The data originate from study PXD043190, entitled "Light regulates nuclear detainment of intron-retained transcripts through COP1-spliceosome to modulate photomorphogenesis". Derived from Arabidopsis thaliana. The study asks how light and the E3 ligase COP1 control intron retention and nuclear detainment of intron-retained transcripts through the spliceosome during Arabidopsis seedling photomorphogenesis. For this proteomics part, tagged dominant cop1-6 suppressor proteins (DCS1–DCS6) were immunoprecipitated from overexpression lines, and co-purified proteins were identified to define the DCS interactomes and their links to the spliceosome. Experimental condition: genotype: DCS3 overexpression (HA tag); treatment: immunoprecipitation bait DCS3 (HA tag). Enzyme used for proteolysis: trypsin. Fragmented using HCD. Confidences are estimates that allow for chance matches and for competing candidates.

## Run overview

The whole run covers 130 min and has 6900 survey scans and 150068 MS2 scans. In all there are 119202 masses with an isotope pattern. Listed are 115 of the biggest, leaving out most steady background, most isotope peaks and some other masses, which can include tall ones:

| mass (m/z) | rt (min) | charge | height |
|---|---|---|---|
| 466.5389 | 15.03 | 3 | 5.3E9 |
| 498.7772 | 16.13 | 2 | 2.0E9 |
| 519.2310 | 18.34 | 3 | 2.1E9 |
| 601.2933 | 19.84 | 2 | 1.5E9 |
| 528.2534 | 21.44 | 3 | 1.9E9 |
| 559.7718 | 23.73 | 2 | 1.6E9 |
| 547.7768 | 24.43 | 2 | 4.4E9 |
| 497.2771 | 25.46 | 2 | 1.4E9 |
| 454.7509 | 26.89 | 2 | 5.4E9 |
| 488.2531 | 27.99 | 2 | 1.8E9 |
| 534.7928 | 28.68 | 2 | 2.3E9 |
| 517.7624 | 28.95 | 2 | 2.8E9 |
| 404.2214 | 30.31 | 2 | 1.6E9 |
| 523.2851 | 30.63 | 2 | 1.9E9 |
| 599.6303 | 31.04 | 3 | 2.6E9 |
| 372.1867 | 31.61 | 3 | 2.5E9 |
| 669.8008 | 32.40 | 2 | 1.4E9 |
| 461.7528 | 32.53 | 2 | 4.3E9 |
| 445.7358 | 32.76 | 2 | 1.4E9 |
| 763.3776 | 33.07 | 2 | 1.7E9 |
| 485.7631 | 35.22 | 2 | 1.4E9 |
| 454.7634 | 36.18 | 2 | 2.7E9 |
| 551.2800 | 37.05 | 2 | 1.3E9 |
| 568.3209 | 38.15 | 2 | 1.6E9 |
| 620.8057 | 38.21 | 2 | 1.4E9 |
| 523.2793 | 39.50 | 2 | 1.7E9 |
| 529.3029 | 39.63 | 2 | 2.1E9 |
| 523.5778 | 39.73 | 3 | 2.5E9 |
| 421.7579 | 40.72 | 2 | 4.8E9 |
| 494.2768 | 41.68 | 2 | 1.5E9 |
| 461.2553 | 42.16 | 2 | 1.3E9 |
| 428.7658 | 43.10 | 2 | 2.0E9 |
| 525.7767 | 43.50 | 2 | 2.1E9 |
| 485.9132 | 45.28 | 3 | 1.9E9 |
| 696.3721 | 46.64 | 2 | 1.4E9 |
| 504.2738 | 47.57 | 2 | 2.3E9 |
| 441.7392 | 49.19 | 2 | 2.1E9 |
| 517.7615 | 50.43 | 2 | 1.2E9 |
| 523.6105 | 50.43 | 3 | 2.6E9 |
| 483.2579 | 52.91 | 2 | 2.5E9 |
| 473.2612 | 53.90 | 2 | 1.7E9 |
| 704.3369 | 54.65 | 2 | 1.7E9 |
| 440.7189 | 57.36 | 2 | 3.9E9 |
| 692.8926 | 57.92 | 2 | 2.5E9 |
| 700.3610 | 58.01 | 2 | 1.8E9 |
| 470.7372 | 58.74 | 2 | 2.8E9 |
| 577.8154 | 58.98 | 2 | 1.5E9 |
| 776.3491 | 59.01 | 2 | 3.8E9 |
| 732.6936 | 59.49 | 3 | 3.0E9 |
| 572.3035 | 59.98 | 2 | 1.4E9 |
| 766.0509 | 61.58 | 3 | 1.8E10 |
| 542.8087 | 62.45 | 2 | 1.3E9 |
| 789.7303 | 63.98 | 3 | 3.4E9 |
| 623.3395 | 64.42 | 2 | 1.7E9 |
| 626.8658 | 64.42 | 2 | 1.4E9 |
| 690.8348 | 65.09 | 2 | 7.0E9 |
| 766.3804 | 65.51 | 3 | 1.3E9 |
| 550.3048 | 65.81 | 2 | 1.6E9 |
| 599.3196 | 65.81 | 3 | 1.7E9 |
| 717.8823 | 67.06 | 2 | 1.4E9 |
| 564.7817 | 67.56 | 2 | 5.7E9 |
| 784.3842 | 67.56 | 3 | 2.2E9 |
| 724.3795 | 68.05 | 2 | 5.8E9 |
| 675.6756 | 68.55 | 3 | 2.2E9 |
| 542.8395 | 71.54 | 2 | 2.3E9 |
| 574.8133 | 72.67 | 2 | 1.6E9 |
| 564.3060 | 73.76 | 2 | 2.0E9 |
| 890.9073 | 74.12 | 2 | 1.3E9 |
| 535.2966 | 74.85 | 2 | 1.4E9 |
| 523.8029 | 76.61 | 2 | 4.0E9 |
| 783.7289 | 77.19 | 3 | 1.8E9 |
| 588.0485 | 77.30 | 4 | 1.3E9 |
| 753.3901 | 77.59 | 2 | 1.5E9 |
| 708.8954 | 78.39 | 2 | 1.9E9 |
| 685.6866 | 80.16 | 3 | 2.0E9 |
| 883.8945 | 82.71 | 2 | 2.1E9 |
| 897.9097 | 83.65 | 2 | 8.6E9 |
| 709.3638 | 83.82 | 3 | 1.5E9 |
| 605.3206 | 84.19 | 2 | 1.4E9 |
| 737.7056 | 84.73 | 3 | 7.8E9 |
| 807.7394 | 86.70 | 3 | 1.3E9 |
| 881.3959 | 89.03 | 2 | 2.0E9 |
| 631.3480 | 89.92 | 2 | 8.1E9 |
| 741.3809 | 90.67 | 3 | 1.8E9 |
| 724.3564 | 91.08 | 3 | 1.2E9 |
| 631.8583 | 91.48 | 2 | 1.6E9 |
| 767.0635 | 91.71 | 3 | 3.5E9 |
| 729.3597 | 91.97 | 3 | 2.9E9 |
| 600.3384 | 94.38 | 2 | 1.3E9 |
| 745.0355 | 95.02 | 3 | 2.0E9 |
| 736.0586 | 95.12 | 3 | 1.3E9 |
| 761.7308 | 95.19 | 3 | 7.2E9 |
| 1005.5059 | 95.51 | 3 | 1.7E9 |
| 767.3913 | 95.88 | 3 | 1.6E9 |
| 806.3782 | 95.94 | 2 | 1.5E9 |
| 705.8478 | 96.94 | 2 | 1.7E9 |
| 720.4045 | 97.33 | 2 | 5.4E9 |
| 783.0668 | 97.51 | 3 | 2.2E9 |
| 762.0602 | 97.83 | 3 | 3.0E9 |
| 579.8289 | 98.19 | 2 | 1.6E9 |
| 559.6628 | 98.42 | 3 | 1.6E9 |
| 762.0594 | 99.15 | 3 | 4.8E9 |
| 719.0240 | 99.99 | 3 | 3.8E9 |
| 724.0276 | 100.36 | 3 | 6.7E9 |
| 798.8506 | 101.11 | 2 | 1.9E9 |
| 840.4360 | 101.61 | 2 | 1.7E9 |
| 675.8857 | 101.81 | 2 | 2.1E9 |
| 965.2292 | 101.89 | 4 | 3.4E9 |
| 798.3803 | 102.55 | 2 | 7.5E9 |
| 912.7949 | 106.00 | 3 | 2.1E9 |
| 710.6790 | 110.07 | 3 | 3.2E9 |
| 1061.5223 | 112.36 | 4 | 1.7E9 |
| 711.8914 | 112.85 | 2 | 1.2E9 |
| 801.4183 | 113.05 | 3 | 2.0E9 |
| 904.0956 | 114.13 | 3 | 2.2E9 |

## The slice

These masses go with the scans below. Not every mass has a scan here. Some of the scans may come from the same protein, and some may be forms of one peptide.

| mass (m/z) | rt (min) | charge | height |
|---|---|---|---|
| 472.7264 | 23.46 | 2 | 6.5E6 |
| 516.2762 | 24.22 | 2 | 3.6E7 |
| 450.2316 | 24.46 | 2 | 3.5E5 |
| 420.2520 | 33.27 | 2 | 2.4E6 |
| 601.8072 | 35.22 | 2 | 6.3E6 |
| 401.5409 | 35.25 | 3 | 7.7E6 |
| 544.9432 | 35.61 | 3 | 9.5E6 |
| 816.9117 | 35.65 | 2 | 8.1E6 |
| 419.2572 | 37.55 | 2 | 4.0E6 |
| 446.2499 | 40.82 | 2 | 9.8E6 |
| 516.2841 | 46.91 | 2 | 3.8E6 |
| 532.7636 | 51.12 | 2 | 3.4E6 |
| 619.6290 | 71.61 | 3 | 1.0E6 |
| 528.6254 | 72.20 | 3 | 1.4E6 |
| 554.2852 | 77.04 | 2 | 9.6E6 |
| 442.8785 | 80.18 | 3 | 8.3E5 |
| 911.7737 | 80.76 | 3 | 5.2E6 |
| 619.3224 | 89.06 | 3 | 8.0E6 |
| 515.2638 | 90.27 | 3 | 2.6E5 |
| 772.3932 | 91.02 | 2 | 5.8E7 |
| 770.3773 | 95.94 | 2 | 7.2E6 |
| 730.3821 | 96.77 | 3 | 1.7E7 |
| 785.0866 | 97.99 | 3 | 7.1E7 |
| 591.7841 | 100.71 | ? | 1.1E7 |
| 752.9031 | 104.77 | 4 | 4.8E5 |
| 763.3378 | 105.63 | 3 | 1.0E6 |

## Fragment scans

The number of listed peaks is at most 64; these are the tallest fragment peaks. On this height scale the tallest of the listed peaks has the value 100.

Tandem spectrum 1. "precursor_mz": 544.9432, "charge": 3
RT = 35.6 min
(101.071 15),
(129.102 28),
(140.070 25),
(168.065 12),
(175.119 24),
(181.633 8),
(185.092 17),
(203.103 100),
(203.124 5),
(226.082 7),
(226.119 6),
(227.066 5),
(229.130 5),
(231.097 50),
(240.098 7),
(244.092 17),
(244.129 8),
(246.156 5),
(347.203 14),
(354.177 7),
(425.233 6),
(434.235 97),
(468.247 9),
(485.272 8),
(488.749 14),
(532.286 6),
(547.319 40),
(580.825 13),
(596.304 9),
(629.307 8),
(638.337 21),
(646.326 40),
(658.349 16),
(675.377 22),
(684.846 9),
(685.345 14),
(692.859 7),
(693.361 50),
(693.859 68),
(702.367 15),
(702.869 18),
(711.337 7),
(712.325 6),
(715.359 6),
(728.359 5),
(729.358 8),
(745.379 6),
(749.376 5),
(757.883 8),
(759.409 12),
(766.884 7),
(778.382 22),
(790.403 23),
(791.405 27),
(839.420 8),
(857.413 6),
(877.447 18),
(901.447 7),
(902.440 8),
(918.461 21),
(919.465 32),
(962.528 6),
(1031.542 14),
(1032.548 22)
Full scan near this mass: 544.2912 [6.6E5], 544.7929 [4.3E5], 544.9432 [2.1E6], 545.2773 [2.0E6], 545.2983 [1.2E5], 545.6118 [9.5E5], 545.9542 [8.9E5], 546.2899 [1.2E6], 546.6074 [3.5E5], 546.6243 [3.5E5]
Annotation:
mz,ion
101.07,imm. Q
175.12,y1
203.10,a2
229.13,y2-NH3
231.10,b2
244.09,internal QD
244.13,internal DK
246.16,y2
347.20,y3
434.24,y4
468.25,y12^3
485.27,internal QDKL
547.32,y5
658.35,y6-NH3
675.38,y6
692.86,y12-H2O^2
715.36,b6
790.40,y7
918.46,y8
1031.54,y9
Interpretation: TEQDKLQDQISTAR
Confidence: 99%
From: Magnesium-chelatase subunit ChlI-1, chloroplastic (CHLI1, P16127)

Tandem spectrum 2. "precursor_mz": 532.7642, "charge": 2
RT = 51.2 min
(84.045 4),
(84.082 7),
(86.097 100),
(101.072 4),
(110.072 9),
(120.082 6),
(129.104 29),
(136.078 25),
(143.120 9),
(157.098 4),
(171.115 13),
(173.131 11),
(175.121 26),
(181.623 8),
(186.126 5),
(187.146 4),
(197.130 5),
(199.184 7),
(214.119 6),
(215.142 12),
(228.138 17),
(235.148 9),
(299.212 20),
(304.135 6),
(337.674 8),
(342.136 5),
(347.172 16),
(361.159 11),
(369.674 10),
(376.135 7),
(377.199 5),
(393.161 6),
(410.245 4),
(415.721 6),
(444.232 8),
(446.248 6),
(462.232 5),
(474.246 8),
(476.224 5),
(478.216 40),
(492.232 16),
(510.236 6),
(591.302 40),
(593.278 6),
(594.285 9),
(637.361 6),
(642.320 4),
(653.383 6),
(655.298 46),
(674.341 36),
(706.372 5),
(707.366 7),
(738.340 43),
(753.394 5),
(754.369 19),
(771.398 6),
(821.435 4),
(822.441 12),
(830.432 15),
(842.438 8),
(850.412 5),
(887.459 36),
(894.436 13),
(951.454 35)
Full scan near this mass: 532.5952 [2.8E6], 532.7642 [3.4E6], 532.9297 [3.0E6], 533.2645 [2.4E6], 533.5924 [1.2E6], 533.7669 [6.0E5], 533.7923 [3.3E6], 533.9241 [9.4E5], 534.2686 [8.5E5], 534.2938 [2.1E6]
Annotation:
mz,ion
86.10,imm. L/I
129.10,internal GV-CO
143.12,a2
157.10,internal GV
171.12,b2
175.12,y1
228.14,b3
304.14,internal GVM(+15.99)
337.67,y6-CH4SO^2
347.17,y3
361.16,y6-NH3^2
369.67,y6^2
410.25,b5-CH4SO
446.25,a5
474.25,b5
478.22,y4
591.30,y5
674.34,y6-CH4SO
738.34,y6
830.43,y8-CH4SO
887.46,y9-CH4SO
894.44,y8
951.45,y9
Interpretation: IGGVM(+15.99)IMGDR
Confidence: 99%
From: Magnesium-chelatase subunit ChlI-1, chloroplastic (CHLI1, P16127) (or a close relative)

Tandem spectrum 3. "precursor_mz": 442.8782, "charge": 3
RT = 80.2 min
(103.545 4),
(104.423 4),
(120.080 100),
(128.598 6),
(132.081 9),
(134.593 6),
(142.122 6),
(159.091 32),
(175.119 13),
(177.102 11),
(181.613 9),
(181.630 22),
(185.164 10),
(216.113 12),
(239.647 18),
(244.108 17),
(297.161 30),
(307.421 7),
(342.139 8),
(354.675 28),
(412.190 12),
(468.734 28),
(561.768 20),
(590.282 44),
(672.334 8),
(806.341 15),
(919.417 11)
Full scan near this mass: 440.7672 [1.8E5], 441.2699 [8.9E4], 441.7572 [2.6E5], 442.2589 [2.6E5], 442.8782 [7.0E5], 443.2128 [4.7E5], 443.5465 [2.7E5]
Annotation:
mz,ion
120.08,imm. F
159.09,imm. W
175.12,y1
177.10,a2
216.11,internal GW-CO
239.65,y3^2
244.11,internal GW
297.16,y4^2
354.68,y5^2
412.19,y6^2
468.73,y7^2
561.77,y8^2
590.28,y9^2
806.34,y6-NH3
919.42,y7-NH3
Interpretation: FGWLDDDRFR
Confidence: 99%
From: hypothetical protein (AXX17_At5g05620, A0A384L334)

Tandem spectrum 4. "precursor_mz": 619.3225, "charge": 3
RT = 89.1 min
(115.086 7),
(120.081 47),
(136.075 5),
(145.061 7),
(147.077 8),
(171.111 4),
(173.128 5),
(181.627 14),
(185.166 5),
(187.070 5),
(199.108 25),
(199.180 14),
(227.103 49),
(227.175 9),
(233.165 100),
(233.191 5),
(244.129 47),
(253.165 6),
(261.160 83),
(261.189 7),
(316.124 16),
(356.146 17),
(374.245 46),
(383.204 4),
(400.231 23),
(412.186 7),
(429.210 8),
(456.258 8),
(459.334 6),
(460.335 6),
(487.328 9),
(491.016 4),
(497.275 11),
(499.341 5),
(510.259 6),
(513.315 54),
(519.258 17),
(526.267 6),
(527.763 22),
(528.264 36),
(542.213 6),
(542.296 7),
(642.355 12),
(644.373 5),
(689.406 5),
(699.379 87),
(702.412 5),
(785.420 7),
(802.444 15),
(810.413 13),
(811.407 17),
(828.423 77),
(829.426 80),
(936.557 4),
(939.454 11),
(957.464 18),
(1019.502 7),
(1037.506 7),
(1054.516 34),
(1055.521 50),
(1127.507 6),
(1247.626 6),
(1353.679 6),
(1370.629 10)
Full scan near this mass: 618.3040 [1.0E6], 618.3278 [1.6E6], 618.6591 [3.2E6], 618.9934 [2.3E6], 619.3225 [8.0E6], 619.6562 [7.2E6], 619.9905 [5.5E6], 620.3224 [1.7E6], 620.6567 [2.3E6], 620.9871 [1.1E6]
Annotation:
mz,ion
120.08,imm. F
145.06,internal GS
147.08,y1
171.11,internal IG
187.07,internal EG
199.18,internal IL-CO
227.10,y2-NH3
227.18,internal IL
233.17,a2
244.13,y2
261.16,b2
316.12,internal GSGN
356.15,internal PEE
374.25,b3
383.20,y3-NH3
400.23,y3
456.26,internal GELR
459.33,a4
487.33,b4
513.32,y4
527.76,y9^2
542.21,internal PEEGE
642.36,y5
699.38,y6
785.42,b8-NH3
802.44,b8
810.41,y7-H2O
828.42,y7
829.43,y7 M+1
939.45,y8-H2O
957.46,y8
1054.52,y9
Interpretation: FILIGSGNPEEGELRPQ
Confidence: 99%
From: Magnesium-chelatase subunit ChlI-1, chloroplastic (CHLI1, P16127) (or a close relative)

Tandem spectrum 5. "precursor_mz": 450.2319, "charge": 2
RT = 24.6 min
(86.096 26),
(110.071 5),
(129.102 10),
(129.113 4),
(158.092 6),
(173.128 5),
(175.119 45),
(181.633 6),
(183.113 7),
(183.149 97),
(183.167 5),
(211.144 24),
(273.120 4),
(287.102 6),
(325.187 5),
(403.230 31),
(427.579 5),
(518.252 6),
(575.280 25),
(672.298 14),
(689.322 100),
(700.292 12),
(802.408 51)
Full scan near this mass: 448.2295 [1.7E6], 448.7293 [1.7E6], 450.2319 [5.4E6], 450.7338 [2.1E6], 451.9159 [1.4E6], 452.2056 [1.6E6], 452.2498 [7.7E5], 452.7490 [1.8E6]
Annotation:
mz,ion
86.10,imm. L/I
129.11,imm. R
158.09,y1-NH3
175.12,y1
183.15,a2
211.14,b2
273.12,y2-NH3
325.19,b3
403.23,y3
518.25,y4
575.28,y5
672.30,y6-NH3
689.32,y6
802.41,y7
Interpretation: PLNGDLDR
Confidence: 99%
From: Serine/threonine-protein phosphatase PP2A-1 catalytic subunit (PP2A1, Q07099)

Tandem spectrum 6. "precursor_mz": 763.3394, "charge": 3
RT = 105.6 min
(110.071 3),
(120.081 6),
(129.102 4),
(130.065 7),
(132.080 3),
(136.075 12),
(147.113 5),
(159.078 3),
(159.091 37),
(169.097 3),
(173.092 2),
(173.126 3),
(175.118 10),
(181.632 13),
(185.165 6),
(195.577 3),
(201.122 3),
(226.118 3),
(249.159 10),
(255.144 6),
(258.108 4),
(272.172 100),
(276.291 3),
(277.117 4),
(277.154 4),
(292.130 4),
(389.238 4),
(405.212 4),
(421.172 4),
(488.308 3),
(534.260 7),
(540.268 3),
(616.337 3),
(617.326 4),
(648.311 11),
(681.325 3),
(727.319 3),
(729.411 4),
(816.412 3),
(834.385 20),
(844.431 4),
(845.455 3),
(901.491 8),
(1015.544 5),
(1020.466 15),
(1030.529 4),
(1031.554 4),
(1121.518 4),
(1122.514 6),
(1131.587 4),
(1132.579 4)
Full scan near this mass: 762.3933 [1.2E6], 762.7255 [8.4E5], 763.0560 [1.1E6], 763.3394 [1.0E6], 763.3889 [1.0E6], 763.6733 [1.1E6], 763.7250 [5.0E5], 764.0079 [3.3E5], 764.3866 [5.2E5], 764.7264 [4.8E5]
Annotation: none
Interpretation: no confident match

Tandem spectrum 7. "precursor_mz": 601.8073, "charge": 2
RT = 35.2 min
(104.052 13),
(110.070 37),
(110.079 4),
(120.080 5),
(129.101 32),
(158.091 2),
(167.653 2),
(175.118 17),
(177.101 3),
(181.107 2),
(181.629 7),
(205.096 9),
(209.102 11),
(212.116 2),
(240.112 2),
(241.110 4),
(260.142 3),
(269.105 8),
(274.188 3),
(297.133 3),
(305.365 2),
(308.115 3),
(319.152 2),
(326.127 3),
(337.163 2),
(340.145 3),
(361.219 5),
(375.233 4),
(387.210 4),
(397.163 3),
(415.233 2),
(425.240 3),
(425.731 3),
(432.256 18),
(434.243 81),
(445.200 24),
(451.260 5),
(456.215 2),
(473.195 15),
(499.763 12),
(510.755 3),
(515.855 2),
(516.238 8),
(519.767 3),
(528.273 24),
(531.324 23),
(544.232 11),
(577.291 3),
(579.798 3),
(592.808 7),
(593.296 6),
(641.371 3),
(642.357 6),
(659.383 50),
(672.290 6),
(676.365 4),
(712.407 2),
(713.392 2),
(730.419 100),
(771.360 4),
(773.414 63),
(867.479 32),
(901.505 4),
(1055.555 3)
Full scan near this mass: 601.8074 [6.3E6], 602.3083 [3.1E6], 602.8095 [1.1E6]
Annotation:
mz,ion
104.05,imm. M
110.07,imm. H
120.08,imm. F
158.09,y1-NH3
175.12,y1
177.10,a2
181.11,internal HA-CO
205.10,b2
209.10,internal HA
241.11,internal MH-CO
269.11,internal MH
274.19,y2
326.13,internal GMH
337.16,internal HAQ
340.15,internal MHA
375.23,y3
397.16,internal GMHA
415.23,y4-NH3
425.24,y8-H2O^2
425.73,y8-NH3^2
432.26,y4
434.24,y8^2
445.20,a4
456.22,b9-H2O^2
473.20,b4
499.76,y9^2
516.24,a5
528.27,y10^2
531.32,y5
544.23,b5
592.81,p-H2O^2
593.30,p-NH3^2
641.37,y6-H2O
642.36,y6-NH3
659.38,y6
672.29,b6
712.41,y7-H2O
713.39,y7-NH3
730.42,y7
771.36,b7
867.48,y8
Interpretation: FGMHAQVGTVR
Confidence: 99%
From: Magnesium-chelatase subunit ChlI-1, chloroplastic (CHLI1, P16127) (or a close relative)

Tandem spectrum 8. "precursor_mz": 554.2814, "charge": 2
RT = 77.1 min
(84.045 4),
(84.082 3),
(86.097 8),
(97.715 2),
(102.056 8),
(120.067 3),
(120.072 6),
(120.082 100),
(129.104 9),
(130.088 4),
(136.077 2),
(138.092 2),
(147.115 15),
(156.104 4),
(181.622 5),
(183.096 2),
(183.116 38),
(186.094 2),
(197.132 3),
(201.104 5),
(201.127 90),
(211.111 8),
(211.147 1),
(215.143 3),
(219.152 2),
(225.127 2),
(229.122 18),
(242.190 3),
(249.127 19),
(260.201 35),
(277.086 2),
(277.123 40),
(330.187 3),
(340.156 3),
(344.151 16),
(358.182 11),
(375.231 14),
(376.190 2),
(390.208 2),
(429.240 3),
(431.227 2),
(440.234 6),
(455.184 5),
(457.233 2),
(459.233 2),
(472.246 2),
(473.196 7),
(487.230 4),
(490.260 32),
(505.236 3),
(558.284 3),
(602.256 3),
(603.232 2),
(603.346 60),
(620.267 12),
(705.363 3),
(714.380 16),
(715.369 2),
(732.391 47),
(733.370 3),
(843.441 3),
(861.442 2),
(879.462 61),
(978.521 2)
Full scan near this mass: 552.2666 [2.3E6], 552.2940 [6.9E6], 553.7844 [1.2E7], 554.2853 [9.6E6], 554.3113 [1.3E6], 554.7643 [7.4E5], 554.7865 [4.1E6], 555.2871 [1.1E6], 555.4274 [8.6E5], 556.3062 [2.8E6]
Annotation:
mz,ion
84.05,imm. E-H2O
84.08,imm. K-NH3
86.10,imm. L/I
102.06,a1
120.08,imm. F
129.10,y1-H2O
130.09,y1-NH3
147.12,y1
201.13,a2
211.11,b2-H2O
229.12,b2
242.19,y2-H2O
249.13,internal FE-CO
260.20,y2
277.12,internal FE
344.15,internal IDD
358.18,b3-H2O
375.23,y3
376.19,b3
390.21,internal FEI
431.23,y7-H2O^2
440.23,y7^2
472.25,y4-H2O
473.20,internal EIDD
487.23,b4-H2O
490.26,y4
505.24,b4
603.35,y5
714.38,y6-H2O
715.37,y6-NH3
732.39,y6
861.44,y7-H2O
879.46,y7
978.52,y8
Interpretation: EVFEIDDLK
Confidence: 99%
From: Omega-6 fatty acid desaturase, chloroplastic (FAD6, P46312)

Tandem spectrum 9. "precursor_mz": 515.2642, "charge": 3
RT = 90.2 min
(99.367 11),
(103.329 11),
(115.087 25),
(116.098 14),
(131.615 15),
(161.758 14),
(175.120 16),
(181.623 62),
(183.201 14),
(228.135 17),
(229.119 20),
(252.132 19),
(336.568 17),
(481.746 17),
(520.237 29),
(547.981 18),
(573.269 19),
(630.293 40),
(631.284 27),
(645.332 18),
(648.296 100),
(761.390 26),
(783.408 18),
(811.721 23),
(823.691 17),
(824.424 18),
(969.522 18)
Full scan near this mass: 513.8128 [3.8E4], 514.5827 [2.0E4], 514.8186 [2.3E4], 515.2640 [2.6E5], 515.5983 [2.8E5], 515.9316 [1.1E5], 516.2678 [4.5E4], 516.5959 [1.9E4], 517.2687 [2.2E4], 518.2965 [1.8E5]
Annotation:
mz,ion
175.12,y1
228.14,b2
229.12,internal DL
520.24,y4
573.27,b5
648.30,y6
783.41,b7
Interpretation: INMVDLPLGATEDR
Confidence: 90%
From: Magnesium-chelatase subunit ChlI-1, chloroplastic (CHLI1, P16127) (or a close relative)

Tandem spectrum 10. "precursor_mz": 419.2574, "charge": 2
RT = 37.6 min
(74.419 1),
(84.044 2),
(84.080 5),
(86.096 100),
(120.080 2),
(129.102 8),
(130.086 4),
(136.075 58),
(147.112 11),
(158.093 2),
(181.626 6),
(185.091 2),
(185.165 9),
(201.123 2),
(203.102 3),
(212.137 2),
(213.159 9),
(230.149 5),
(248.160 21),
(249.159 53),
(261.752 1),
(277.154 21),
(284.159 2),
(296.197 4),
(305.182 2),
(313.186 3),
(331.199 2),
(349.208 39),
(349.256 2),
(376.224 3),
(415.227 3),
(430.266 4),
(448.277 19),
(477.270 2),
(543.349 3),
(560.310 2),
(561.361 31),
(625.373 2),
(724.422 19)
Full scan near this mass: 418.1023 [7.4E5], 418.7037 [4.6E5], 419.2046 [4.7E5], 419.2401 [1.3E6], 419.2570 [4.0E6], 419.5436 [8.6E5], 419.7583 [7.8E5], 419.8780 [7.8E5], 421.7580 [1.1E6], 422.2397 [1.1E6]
Annotation:
mz,ion
84.08,imm. K-NH3
86.10,imm. L/I
129.10,y1-H2O
130.09,y1-NH3
136.08,imm. Y
147.11,y1
185.09,internal TT-H2O
185.17,internal IV-CO
201.12,internal VT
203.10,internal TT
213.16,internal IV
230.15,y2-H2O
248.16,y2
249.16,a2
277.15,b2
331.20,y3-H2O
349.21,y3
376.22,internal YIV
430.27,y4-H2O
448.28,y4
477.27,internal YIVT
543.35,y5-H2O
561.36,y5
724.42,y6
Interpretation: IYIVTTK
Confidence: 99%
From: Ribosomal RNA small subunit methyltransferase G (At2g45990, A0A178W200)

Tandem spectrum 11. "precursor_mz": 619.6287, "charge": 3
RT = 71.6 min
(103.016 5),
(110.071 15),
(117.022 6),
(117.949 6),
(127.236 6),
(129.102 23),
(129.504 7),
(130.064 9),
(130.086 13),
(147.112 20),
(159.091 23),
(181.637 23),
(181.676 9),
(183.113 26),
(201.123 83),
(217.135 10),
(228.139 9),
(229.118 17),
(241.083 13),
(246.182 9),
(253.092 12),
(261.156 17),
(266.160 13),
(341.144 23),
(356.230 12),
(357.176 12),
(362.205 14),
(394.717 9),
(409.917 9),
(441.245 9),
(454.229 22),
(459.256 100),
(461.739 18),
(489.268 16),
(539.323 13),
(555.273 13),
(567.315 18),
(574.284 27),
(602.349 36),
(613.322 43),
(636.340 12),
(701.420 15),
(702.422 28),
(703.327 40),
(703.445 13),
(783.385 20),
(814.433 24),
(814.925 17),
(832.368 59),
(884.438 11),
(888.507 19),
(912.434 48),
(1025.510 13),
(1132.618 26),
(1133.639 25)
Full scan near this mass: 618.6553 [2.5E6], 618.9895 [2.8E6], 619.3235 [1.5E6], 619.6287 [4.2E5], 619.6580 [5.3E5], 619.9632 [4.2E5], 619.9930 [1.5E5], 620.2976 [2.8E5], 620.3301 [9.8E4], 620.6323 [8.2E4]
Annotation:
mz,ion
129.10,y1-H2O
130.09,y1-NH3
147.11,y1
261.16,y3
341.14,internal PQD
357.18,internal QDL
362.21,y4
441.25,y5-H2O
454.23,b4
459.26,y5
539.32,a5
567.32,b5
574.28,y6
636.34,b6-H2O
703.33,y7
783.39,b7
832.37,y8
884.44,a8
912.43,b8
1025.51,b9
Interpretation: LPQDLSEEIEEDPTGGK
Confidence: 99%
From: Spliceosome-associated protein 130 A (SAP130A, P0DKL4)

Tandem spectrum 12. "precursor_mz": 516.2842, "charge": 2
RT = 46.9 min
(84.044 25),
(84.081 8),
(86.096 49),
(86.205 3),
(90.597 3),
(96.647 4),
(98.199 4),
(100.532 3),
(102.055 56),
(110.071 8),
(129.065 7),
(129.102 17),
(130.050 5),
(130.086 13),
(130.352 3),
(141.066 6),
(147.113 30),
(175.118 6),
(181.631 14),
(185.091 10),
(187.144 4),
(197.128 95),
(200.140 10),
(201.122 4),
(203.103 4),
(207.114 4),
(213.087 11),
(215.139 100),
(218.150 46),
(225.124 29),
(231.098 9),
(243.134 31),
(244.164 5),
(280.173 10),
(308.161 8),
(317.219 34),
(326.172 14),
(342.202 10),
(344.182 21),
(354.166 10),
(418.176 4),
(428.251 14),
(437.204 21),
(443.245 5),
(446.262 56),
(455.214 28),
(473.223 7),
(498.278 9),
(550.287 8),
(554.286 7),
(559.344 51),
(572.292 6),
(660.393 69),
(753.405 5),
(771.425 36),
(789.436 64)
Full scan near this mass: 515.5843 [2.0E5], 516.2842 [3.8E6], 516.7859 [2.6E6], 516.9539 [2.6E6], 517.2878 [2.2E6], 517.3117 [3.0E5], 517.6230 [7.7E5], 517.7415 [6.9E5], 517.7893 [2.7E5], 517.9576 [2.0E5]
Annotation:
mz,ion
84.04,imm. E-H2O
84.08,imm. K-NH3
86.10,imm. L/I
102.06,a1
129.10,y1-H2O
130.09,y1-NH3
147.11,y1
200.14,y2-H2O
201.12,y2-NH3
203.10,internal ET-CO
213.09,internal ET-H2O
215.14,a2
218.15,y2
225.12,b2-H2O
231.10,internal ET
243.13,b2
280.17,y5^2
317.22,y3
342.20,internal LEV
344.18,a3
354.17,b3-H2O
428.25,y4-H2O
443.25,y8-NH3^2
446.26,y4
455.21,b4-H2O
473.22,b4
559.34,y5
660.39,y6
771.43,y7-H2O
789.44,y7
Interpretation: ELETLEVAK
Confidence: 99%
From: Protein CROWDED NUCLEI 1 (CRWN1, F4HRT5)

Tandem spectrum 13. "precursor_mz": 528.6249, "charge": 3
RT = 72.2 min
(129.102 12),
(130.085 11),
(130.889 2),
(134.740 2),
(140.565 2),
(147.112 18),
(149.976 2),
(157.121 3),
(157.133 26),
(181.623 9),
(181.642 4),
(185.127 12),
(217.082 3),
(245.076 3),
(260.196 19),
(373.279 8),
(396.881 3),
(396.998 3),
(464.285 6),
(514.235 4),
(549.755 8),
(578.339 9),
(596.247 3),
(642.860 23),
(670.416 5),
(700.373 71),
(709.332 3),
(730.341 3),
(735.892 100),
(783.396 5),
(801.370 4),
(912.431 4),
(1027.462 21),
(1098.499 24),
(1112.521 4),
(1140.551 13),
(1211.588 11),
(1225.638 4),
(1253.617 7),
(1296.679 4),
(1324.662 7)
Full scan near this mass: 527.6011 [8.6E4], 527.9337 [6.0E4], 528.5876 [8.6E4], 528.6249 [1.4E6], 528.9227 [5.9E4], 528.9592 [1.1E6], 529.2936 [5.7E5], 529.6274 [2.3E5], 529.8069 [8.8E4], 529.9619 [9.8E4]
Annotation:
mz,ion
129.10,y1-H2O
130.09,y1-NH3
147.11,y1
157.13,a2
185.13,b2
217.08,internal DE-CO
245.08,internal DE
260.20,y2
373.28,y3
464.29,y8^2
578.34,y10^2
642.86,y11^2
670.42,y6
700.37,y12^2
735.89,y13^2
1211.59,b11
1296.68,a12
1324.66,b12
Interpretation: IADELDRTPAEILK
Confidence: 99%
From: Spliceosome-associated protein 130 A (SAP130A, P0DKL4)

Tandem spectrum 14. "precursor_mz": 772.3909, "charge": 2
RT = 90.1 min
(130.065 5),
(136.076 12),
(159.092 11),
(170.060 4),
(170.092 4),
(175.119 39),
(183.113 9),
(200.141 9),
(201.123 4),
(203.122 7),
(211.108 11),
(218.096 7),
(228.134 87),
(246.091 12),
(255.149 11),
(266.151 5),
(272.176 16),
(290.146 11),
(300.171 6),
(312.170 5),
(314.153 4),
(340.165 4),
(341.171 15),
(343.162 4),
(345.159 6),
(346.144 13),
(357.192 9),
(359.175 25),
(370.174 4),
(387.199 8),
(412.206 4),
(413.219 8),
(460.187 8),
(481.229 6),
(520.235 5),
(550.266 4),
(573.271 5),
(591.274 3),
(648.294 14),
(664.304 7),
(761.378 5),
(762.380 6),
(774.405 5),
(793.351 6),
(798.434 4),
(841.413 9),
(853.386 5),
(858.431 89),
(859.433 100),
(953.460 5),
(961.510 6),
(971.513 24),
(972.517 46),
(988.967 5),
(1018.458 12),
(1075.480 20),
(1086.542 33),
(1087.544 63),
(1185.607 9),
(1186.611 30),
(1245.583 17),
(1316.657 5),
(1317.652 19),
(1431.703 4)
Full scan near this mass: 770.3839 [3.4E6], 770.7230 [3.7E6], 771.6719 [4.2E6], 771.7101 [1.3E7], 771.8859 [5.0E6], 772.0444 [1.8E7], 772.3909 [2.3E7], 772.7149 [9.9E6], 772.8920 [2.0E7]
The same neutral mass as scan 9, in a different charge state and at about the same time. Shared peaks include that scan's b2, b5, y1, y4 and y6.
Annotation:
mz,ion
175.12,y1
200.14,a2
211.11,b2-NH3
218.10,internal NM-CO
228.13,b2
246.09,internal NM
290.15,y2
345.16,internal NMV
346.14,internal MVD
359.18,b3
460.19,internal NMVD
520.24,y4
573.27,b5
591.27,y5
648.29,y6
761.38,y7
858.43,y8
971.51,y9
1086.54,y10
1185.61,y11
1316.66,y12
Interpretation: INMVDLPLGATEDR
Confidence: 99%
From: Magnesium-chelatase subunit ChlI-1, chloroplastic (CHLI1, P16127) (or a close relative)

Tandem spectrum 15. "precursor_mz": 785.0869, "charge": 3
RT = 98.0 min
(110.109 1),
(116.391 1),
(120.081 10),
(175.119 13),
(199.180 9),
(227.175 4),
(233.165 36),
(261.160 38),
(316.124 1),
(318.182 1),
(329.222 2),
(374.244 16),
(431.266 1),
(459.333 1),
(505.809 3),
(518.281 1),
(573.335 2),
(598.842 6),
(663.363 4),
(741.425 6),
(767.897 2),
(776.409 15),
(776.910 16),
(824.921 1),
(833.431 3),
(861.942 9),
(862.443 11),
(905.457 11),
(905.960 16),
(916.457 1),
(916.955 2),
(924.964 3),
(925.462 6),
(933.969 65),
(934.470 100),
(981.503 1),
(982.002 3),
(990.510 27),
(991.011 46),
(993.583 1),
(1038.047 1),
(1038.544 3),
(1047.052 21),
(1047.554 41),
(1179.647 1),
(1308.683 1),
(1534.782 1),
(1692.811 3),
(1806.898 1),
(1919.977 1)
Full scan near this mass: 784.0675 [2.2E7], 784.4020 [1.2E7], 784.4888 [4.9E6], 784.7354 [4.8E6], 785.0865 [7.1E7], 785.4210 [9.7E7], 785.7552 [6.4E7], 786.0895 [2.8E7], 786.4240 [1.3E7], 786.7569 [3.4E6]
Against scan 4, the neutral mass is about 497.29 Da heavier. The peaks in common include scan 4's b2 and b3. Shifted by that mass, divided by the ion's charge: that scan's y2 to 741.43 (y6 here), y9^2 to 776.41 (y13^2 here).
Annotation:
mz,ion
120.08,imm. F
175.12,y1
199.18,internal IL-CO
227.18,internal IL
233.17,a2
261.16,b2
316.12,internal GSGN
374.24,b3
505.81,y8^2
598.84,y10^2
663.36,y11^2
741.43,y6
767.90,y13-NH3^2
776.41,y13^2
776.91,y13^2 M+1
824.92,y14-NH3^2
833.43,y14^2
861.94,y15^2
862.44,y15^2 M+1
905.46,y16^2
905.96,y16^2 M+1
924.96,y17-H2O^2
925.46,y17-NH3^2
933.97,y17^2
934.47,y17^2 M+1
981.50,y18-H2O^2
982.00,y18-NH3^2
990.51,y18^2
991.01,y18^2 M+1
993.58,y8-NH3
1038.05,y19-H2O^2
1038.54,y19-NH3^2
1047.05,y19^2
1047.55,y19^2 M+1
1179.65,y10-NH3
1308.68,y11-NH3
1534.78,y13-NH3
Interpretation: FILIGSGNPEEGELRPQLLDR
Confidence: 99%
From: Magnesium-chelatase subunit ChlI-1, chloroplastic (CHLI1, P16127) (or a close relative)

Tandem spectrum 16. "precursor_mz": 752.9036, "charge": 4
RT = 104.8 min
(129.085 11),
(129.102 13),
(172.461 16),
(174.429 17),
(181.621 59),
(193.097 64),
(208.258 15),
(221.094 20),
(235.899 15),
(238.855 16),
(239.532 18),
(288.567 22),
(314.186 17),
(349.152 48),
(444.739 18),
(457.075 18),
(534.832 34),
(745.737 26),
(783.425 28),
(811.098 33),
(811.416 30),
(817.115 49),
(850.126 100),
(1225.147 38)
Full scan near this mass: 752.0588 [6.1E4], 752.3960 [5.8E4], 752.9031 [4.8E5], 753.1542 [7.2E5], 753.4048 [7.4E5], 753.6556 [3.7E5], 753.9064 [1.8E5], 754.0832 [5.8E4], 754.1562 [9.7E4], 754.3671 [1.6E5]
Annotation: none
Interpretation: unassigned

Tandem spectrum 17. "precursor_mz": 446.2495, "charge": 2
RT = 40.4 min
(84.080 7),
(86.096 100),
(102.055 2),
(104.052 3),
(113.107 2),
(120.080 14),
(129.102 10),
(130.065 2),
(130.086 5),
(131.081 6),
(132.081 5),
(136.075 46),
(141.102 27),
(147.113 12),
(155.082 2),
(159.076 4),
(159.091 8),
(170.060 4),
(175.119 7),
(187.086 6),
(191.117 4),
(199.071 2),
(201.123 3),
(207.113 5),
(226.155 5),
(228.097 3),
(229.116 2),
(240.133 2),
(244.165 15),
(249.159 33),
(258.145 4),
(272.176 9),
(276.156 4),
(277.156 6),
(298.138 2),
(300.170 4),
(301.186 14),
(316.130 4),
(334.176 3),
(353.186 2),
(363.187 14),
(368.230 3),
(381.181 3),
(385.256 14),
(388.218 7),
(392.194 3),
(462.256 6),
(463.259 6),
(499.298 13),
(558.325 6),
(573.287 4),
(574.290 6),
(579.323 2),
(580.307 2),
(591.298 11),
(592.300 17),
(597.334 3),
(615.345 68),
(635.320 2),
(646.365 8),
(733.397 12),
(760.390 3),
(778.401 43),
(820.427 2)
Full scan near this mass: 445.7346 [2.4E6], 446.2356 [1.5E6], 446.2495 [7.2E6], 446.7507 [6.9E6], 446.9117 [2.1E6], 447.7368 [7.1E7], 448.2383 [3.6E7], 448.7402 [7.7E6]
Annotation:
mz,ion
84.08,imm. K-NH3
86.10,imm. L/I
129.10,y1-H2O
130.09,y1-NH3
136.08,imm. Y
147.11,y1
155.08,internal GP
226.16,y2-H2O
240.13,internal LGS-H2O
244.17,y2
249.16,a2
258.15,internal LGS
277.16,b2
301.19,y3
334.18,b3
388.22,y4
558.33,y6
597.33,y7-H2O
615.35,y7
760.39,y8-H2O
778.40,y8
Interpretation: IYGLGSGPK
Confidence: 99%
From: Ribosomal RNA small subunit methyltransferase G (At2g45990, A0A178W200)

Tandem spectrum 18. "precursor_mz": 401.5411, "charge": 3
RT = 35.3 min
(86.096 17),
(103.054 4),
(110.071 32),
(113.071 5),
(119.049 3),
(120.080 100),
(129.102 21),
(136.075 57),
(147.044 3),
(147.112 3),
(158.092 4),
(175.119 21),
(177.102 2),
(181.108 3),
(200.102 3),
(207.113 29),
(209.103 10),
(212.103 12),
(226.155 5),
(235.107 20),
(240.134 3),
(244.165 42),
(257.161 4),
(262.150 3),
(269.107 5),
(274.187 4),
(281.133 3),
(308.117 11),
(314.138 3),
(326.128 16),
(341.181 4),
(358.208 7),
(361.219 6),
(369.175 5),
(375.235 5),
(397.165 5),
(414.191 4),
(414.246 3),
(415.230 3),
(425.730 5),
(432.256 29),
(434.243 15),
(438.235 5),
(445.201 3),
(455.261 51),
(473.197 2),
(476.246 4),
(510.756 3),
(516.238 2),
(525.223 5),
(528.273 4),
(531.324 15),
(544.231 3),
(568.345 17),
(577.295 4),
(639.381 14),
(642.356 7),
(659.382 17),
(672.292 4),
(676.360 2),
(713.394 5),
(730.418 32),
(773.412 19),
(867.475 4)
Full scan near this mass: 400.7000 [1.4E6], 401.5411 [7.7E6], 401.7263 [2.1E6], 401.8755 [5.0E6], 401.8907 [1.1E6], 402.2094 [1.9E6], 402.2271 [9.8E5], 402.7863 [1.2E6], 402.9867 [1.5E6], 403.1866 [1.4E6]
The same neutral mass as scan 7, at another charge and at about the same time. Recurring here: that scan's y3, y4, y5, y6, y7, y8, y8^2 and y10^2.
Annotation:
mz,ion
110.07,imm. H
120.08,imm. F
158.09,y1-NH3
175.12,y1
177.10,a2
181.11,internal HA-CO
200.10,internal AQ
209.10,internal HA
257.16,y2-NH3
269.11,internal MH
274.19,y2
326.13,internal GMH
358.21,y3-NH3
375.24,y3
397.17,internal GMHA
414.25,y4-H2O
415.23,y4-NH3
425.73,y8-NH3^2
432.26,y4
434.24,y8^2
445.20,a4
473.20,b4
516.24,a5
528.27,y10^2
531.32,y5
544.23,b5
642.36,y6-NH3
659.38,y6
672.29,b6
713.39,y7-NH3
730.42,y7
867.48,y8
Interpretation: FGMHAQVGTVR
Confidence: 99%
From: Magnesium-chelatase subunit ChlI-1, chloroplastic (CHLI1, P16127) (or a close relative)

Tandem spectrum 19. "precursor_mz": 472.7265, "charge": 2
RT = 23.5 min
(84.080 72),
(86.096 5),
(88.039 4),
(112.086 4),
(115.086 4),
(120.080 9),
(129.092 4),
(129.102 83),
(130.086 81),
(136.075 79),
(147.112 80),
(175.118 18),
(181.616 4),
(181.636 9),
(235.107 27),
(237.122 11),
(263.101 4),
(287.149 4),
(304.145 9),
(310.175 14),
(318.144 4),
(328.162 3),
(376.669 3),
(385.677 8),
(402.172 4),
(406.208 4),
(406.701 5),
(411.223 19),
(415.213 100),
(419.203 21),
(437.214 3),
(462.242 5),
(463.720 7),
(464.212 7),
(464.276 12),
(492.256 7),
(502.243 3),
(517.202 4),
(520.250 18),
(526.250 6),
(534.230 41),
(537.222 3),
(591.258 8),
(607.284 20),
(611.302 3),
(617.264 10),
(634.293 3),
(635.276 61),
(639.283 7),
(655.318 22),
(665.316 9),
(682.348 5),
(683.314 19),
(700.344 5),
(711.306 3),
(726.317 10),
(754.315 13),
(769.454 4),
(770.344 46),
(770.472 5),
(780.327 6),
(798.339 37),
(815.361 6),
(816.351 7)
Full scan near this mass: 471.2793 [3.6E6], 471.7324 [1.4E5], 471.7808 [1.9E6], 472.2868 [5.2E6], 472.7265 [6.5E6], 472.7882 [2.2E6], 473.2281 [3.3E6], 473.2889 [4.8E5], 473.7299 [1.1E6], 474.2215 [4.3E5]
Annotation:
mz,ion
84.08,imm. K-NH3
88.04,a1
112.09,imm. R-NH3
120.08,imm. F
129.10,y1-H2O
130.09,y1-NH3
136.08,imm. Y
147.11,y1
235.11,a2
263.10,b2
310.18,y2
318.14,b5^2
402.17,b3-NH3
406.21,y6-H2O^2
406.70,y6-NH3^2
411.22,y3
415.21,y6^2
419.20,b3
463.72,p-H2O^2
464.21,p-NH3^2
517.20,b4-NH3
520.25,internal FRDT
526.25,y4
534.23,b4
607.28,a5
617.26,b5-H2O
635.28,b5
665.32,y5-NH3
682.35,y5
770.34,a6
780.33,b6-H2O
798.34,b6
Interpretation: DFRDTYK
Confidence: 99%
From: Magnesium-chelatase subunit ChlI-1, chloroplastic (CHLI1, P16127)

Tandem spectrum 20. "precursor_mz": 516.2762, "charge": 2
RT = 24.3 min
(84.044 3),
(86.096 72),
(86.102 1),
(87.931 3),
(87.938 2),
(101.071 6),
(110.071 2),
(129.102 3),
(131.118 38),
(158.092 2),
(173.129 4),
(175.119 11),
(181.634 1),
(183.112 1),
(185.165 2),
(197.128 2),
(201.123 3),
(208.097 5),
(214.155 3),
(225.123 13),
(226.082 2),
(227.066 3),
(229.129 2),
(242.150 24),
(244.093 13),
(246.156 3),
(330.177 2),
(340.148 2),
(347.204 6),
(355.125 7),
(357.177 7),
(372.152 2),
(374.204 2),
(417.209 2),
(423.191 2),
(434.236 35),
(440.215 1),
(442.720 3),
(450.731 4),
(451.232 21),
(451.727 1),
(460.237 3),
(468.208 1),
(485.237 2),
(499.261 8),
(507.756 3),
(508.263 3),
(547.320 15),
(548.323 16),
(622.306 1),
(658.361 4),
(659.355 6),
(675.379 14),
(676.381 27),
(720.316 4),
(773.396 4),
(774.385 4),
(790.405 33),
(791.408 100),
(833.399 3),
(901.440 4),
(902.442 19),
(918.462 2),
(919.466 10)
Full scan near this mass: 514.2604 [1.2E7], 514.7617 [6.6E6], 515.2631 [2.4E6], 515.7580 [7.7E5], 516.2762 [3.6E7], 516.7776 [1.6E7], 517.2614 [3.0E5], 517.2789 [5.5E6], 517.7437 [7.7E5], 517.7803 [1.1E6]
Compared with scan 1, this peptide measures about 601.27 Da lighter. The peaks in common include scan 1's y1, y2, y3, y4, y5, y6, y7 and y8.
Annotation:
mz,ion
84.04,imm. Q-NH3
86.10,imm. L/I
101.07,imm. Q
158.09,y1-NH3
173.13,internal IS-CO
175.12,y1
183.11,internal IS-H2O
201.12,internal IS
214.16,a2
225.12,b2-NH3
229.13,y2-NH3
242.15,b2
244.09,internal QD
246.16,y2
330.18,y3-NH3
340.15,b3-NH3
347.20,y3
357.18,b3
372.15,internal QDQ
417.21,y4-NH3
434.24,y4
450.73,y8-H2O^2
468.21,b4-NH3
485.24,b4
547.32,y5
675.38,y6
790.41,y7
901.44,y8-NH3
918.46,y8
Interpretation: LQDQISTAR
Confidence: 99%
From: Magnesium-chelatase subunit ChlI-1, chloroplastic (CHLI1, P16127)

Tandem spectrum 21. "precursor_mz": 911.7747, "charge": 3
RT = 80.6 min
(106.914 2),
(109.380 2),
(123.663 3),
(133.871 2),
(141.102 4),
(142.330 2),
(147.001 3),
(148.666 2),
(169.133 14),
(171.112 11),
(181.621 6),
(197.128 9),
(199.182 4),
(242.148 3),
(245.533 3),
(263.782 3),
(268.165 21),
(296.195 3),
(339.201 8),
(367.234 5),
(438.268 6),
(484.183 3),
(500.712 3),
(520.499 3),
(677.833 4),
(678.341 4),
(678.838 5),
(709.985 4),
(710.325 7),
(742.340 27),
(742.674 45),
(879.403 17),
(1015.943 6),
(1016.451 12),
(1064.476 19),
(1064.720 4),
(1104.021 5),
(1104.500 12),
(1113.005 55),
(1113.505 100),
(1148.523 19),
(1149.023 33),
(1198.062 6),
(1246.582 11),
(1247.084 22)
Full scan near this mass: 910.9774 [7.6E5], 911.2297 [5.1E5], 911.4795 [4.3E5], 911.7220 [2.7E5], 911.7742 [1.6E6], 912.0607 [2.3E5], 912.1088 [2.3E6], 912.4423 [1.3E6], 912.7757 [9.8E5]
Annotation:
mz,ion
171.11,b2
242.15,b3
268.17,internal APV
339.20,b4
438.27,b5
678.34,y11^2
678.84,y11^2 M+1
879.40,y15^2
1015.94,y18^2
1016.45,y18^2 M+1
1064.48,y19^2
1113.01,y20^2
1113.51,y20^2 M+1
1148.52,y21^2
1149.02,y21^2 M+1
1198.06,y22^2
1246.58,y23^2
1247.08,y23^2 M+1
Interpretation: VAAPVAPPSADSAEDREQLAESYGFR
Confidence: 90%
From: Omega-6 fatty acid desaturase, chloroplastic (FAD6, P46312)

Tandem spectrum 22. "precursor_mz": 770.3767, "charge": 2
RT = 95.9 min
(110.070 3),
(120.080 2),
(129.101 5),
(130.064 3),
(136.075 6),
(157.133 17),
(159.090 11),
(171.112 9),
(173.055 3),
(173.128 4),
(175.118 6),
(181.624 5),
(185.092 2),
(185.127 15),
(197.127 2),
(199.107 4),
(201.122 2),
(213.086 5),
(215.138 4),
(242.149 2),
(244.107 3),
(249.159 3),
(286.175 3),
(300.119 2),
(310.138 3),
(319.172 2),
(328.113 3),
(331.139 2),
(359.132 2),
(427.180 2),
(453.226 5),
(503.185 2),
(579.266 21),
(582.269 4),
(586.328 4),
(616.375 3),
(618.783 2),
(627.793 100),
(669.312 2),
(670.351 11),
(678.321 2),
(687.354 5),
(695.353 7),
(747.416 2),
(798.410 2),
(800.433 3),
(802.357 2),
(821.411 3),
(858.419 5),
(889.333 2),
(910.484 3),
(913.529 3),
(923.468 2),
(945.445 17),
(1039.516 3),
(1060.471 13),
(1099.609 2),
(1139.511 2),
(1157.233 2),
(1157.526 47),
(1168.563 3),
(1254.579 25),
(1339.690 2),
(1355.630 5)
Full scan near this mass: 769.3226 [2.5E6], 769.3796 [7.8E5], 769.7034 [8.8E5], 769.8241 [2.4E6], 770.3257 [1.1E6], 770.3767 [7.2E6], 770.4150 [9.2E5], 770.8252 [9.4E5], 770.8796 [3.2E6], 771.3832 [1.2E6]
Annotation:
mz,ion
120.08,imm. F
136.08,imm. Y
157.13,a2
171.11,internal TP-CO
175.12,y1
185.09,internal PD-CO
185.13,b2
197.13,internal IT-H2O
199.11,internal TP
213.09,internal PD
215.14,internal IT
286.18,b3
300.12,internal PDS
310.14,internal PPD
453.23,y3
579.27,y9^2
582.27,y4
618.78,y10-H2O^2
627.79,y10^2
669.31,y11-H2O^2
678.32,y11^2
695.35,y5
858.42,y6
945.45,y7
1060.47,y8
1139.51,y9-H2O
1157.53,y9
1254.58,y10
1355.63,y11
Interpretation: AITPPDSYIEFMR
Confidence: 99%
From: Uncharacterized protein (AXX17_At5g21540, A0A178UCA9)

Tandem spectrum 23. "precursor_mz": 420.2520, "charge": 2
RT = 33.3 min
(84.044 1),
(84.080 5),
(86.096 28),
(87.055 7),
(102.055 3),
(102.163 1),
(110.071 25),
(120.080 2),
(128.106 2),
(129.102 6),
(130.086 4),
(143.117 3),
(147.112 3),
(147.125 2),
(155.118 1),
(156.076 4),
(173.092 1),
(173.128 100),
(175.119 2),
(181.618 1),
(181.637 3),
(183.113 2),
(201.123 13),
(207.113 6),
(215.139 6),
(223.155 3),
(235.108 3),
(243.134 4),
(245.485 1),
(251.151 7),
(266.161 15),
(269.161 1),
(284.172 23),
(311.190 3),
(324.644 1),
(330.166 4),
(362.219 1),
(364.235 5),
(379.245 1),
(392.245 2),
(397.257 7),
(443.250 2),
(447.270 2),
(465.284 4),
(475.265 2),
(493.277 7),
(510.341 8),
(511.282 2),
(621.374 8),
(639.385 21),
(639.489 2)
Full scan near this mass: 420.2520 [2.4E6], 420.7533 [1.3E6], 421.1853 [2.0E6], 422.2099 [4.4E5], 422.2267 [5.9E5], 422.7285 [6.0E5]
Annotation:
mz,ion
84.04,imm. E-H2O
84.08,imm. K-NH3
86.10,imm. L/I
102.06,imm. E
110.07,imm. H
129.10,y1-H2O
130.09,y1-NH3
147.11,y1
173.13,a2
183.11,b2-H2O
201.12,b2
215.14,internal LE-CO
223.16,internal LH-CO
243.13,internal LE
251.15,internal LH
266.16,y2-H2O
284.17,y2
311.19,y5-H2O^2
330.17,b3
364.24,internal LLH
379.25,y3-H2O
397.26,y3
443.25,b4
493.28,internal ELLH
510.34,y4
621.37,y5-H2O
639.39,y5
Interpretation: SLELLHK
Confidence: 95%
From: Spliceosome-associated protein 130 A (SAP130A, P0DKL4)

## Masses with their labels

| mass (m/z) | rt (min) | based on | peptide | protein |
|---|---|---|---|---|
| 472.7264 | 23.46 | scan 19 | DFRDTYK | CHLI1 |
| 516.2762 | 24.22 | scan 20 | LQDQISTAR | CHLI1 |
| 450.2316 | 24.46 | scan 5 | PLNGDLDR | PP2A1 |
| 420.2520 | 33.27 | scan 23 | SLELLHK | SAP130A |
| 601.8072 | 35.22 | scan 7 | FGMHAQVGTVR | CHLI1 (or a close relative) |
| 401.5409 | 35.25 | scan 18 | FGMHAQVGTVR | CHLI1 (or a close relative) |
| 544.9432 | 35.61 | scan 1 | TEQDKLQDQISTAR | CHLI1 |
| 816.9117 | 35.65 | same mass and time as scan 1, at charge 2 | TEQDKLQDQISTAR | CHLI1 |
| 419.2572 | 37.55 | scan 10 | IYIVTTK | Ribosomal RNA small subunit methyltransferase G (A0A178W200) |
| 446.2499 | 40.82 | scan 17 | IYGLGSGPK | Ribosomal RNA small subunit methyltransferase G (A0A178W200) |
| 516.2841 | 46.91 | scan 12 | ELETLEVAK | CRWN1 |
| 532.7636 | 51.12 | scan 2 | IGGVM(+15.99)IMGDR | CHLI1 (or a close relative) |
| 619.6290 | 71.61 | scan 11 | LPQDLSEEIEEDPTGGK | SAP130A |
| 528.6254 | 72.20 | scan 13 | IADELDRTPAEILK | SAP130A |
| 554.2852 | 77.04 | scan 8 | EVFEIDDLK | FAD6 |
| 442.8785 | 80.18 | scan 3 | FGWLDDDRFR | hypothetical protein (A0A384L334) |
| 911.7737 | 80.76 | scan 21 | VAAPVAPPSADSAEDREQLAESYGFR | FAD6 |
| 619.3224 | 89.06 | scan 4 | FILIGSGNPEEGELRPQ | CHLI1 (or a close relative) |
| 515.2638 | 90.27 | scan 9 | INMVDLPLGATEDR | CHLI1 (or a close relative) |
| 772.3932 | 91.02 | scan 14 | INMVDLPLGATEDR | CHLI1 (or a close relative) |
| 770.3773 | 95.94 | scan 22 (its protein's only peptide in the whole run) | AITPPDSYIEFMR | Uncharacterized protein (A0A178UCA9) (rests on one peptide) |
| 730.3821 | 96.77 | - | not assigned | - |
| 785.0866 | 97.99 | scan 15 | FILIGSGNPEEGELRPQLLDR | CHLI1 (or a close relative) |
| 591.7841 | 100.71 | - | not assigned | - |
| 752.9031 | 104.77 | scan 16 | not assigned | - |
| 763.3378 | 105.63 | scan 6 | not assigned | - |

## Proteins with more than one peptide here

- Scans 1, 2, 4, 7, 9, 14, 15, 18, 19 and 20: 8 peptides of Magnesium-chelatase subunit ChlI-1, chloroplastic (CHLI1, P16127). These scans cover residues 112-121, 178-191, 262-293 and 314-334 of its 424 residues. 5 of the peptides could also come from a close relative.
- Scans 8 and 21: 2 peptides of Omega-6 fatty acid desaturase, chloroplastic (FAD6, P46312). These scans cover residues 70-95 and 117-125 of its 448 residues.
- Scans 10 and 17: 2 peptides of Ribosomal RNA small subunit methyltransferase G (At2g45990, A0A178W200). These scans cover residues 155-161 and 183-191 of its 268 residues.
- Scans 11, 13 and 23: 3 peptides of Spliceosome-associated protein 130 A (SAP130A, P0DKL4). These scans cover residues 934-940, 1056-1072 and 1191-1204 of its 1214 residues.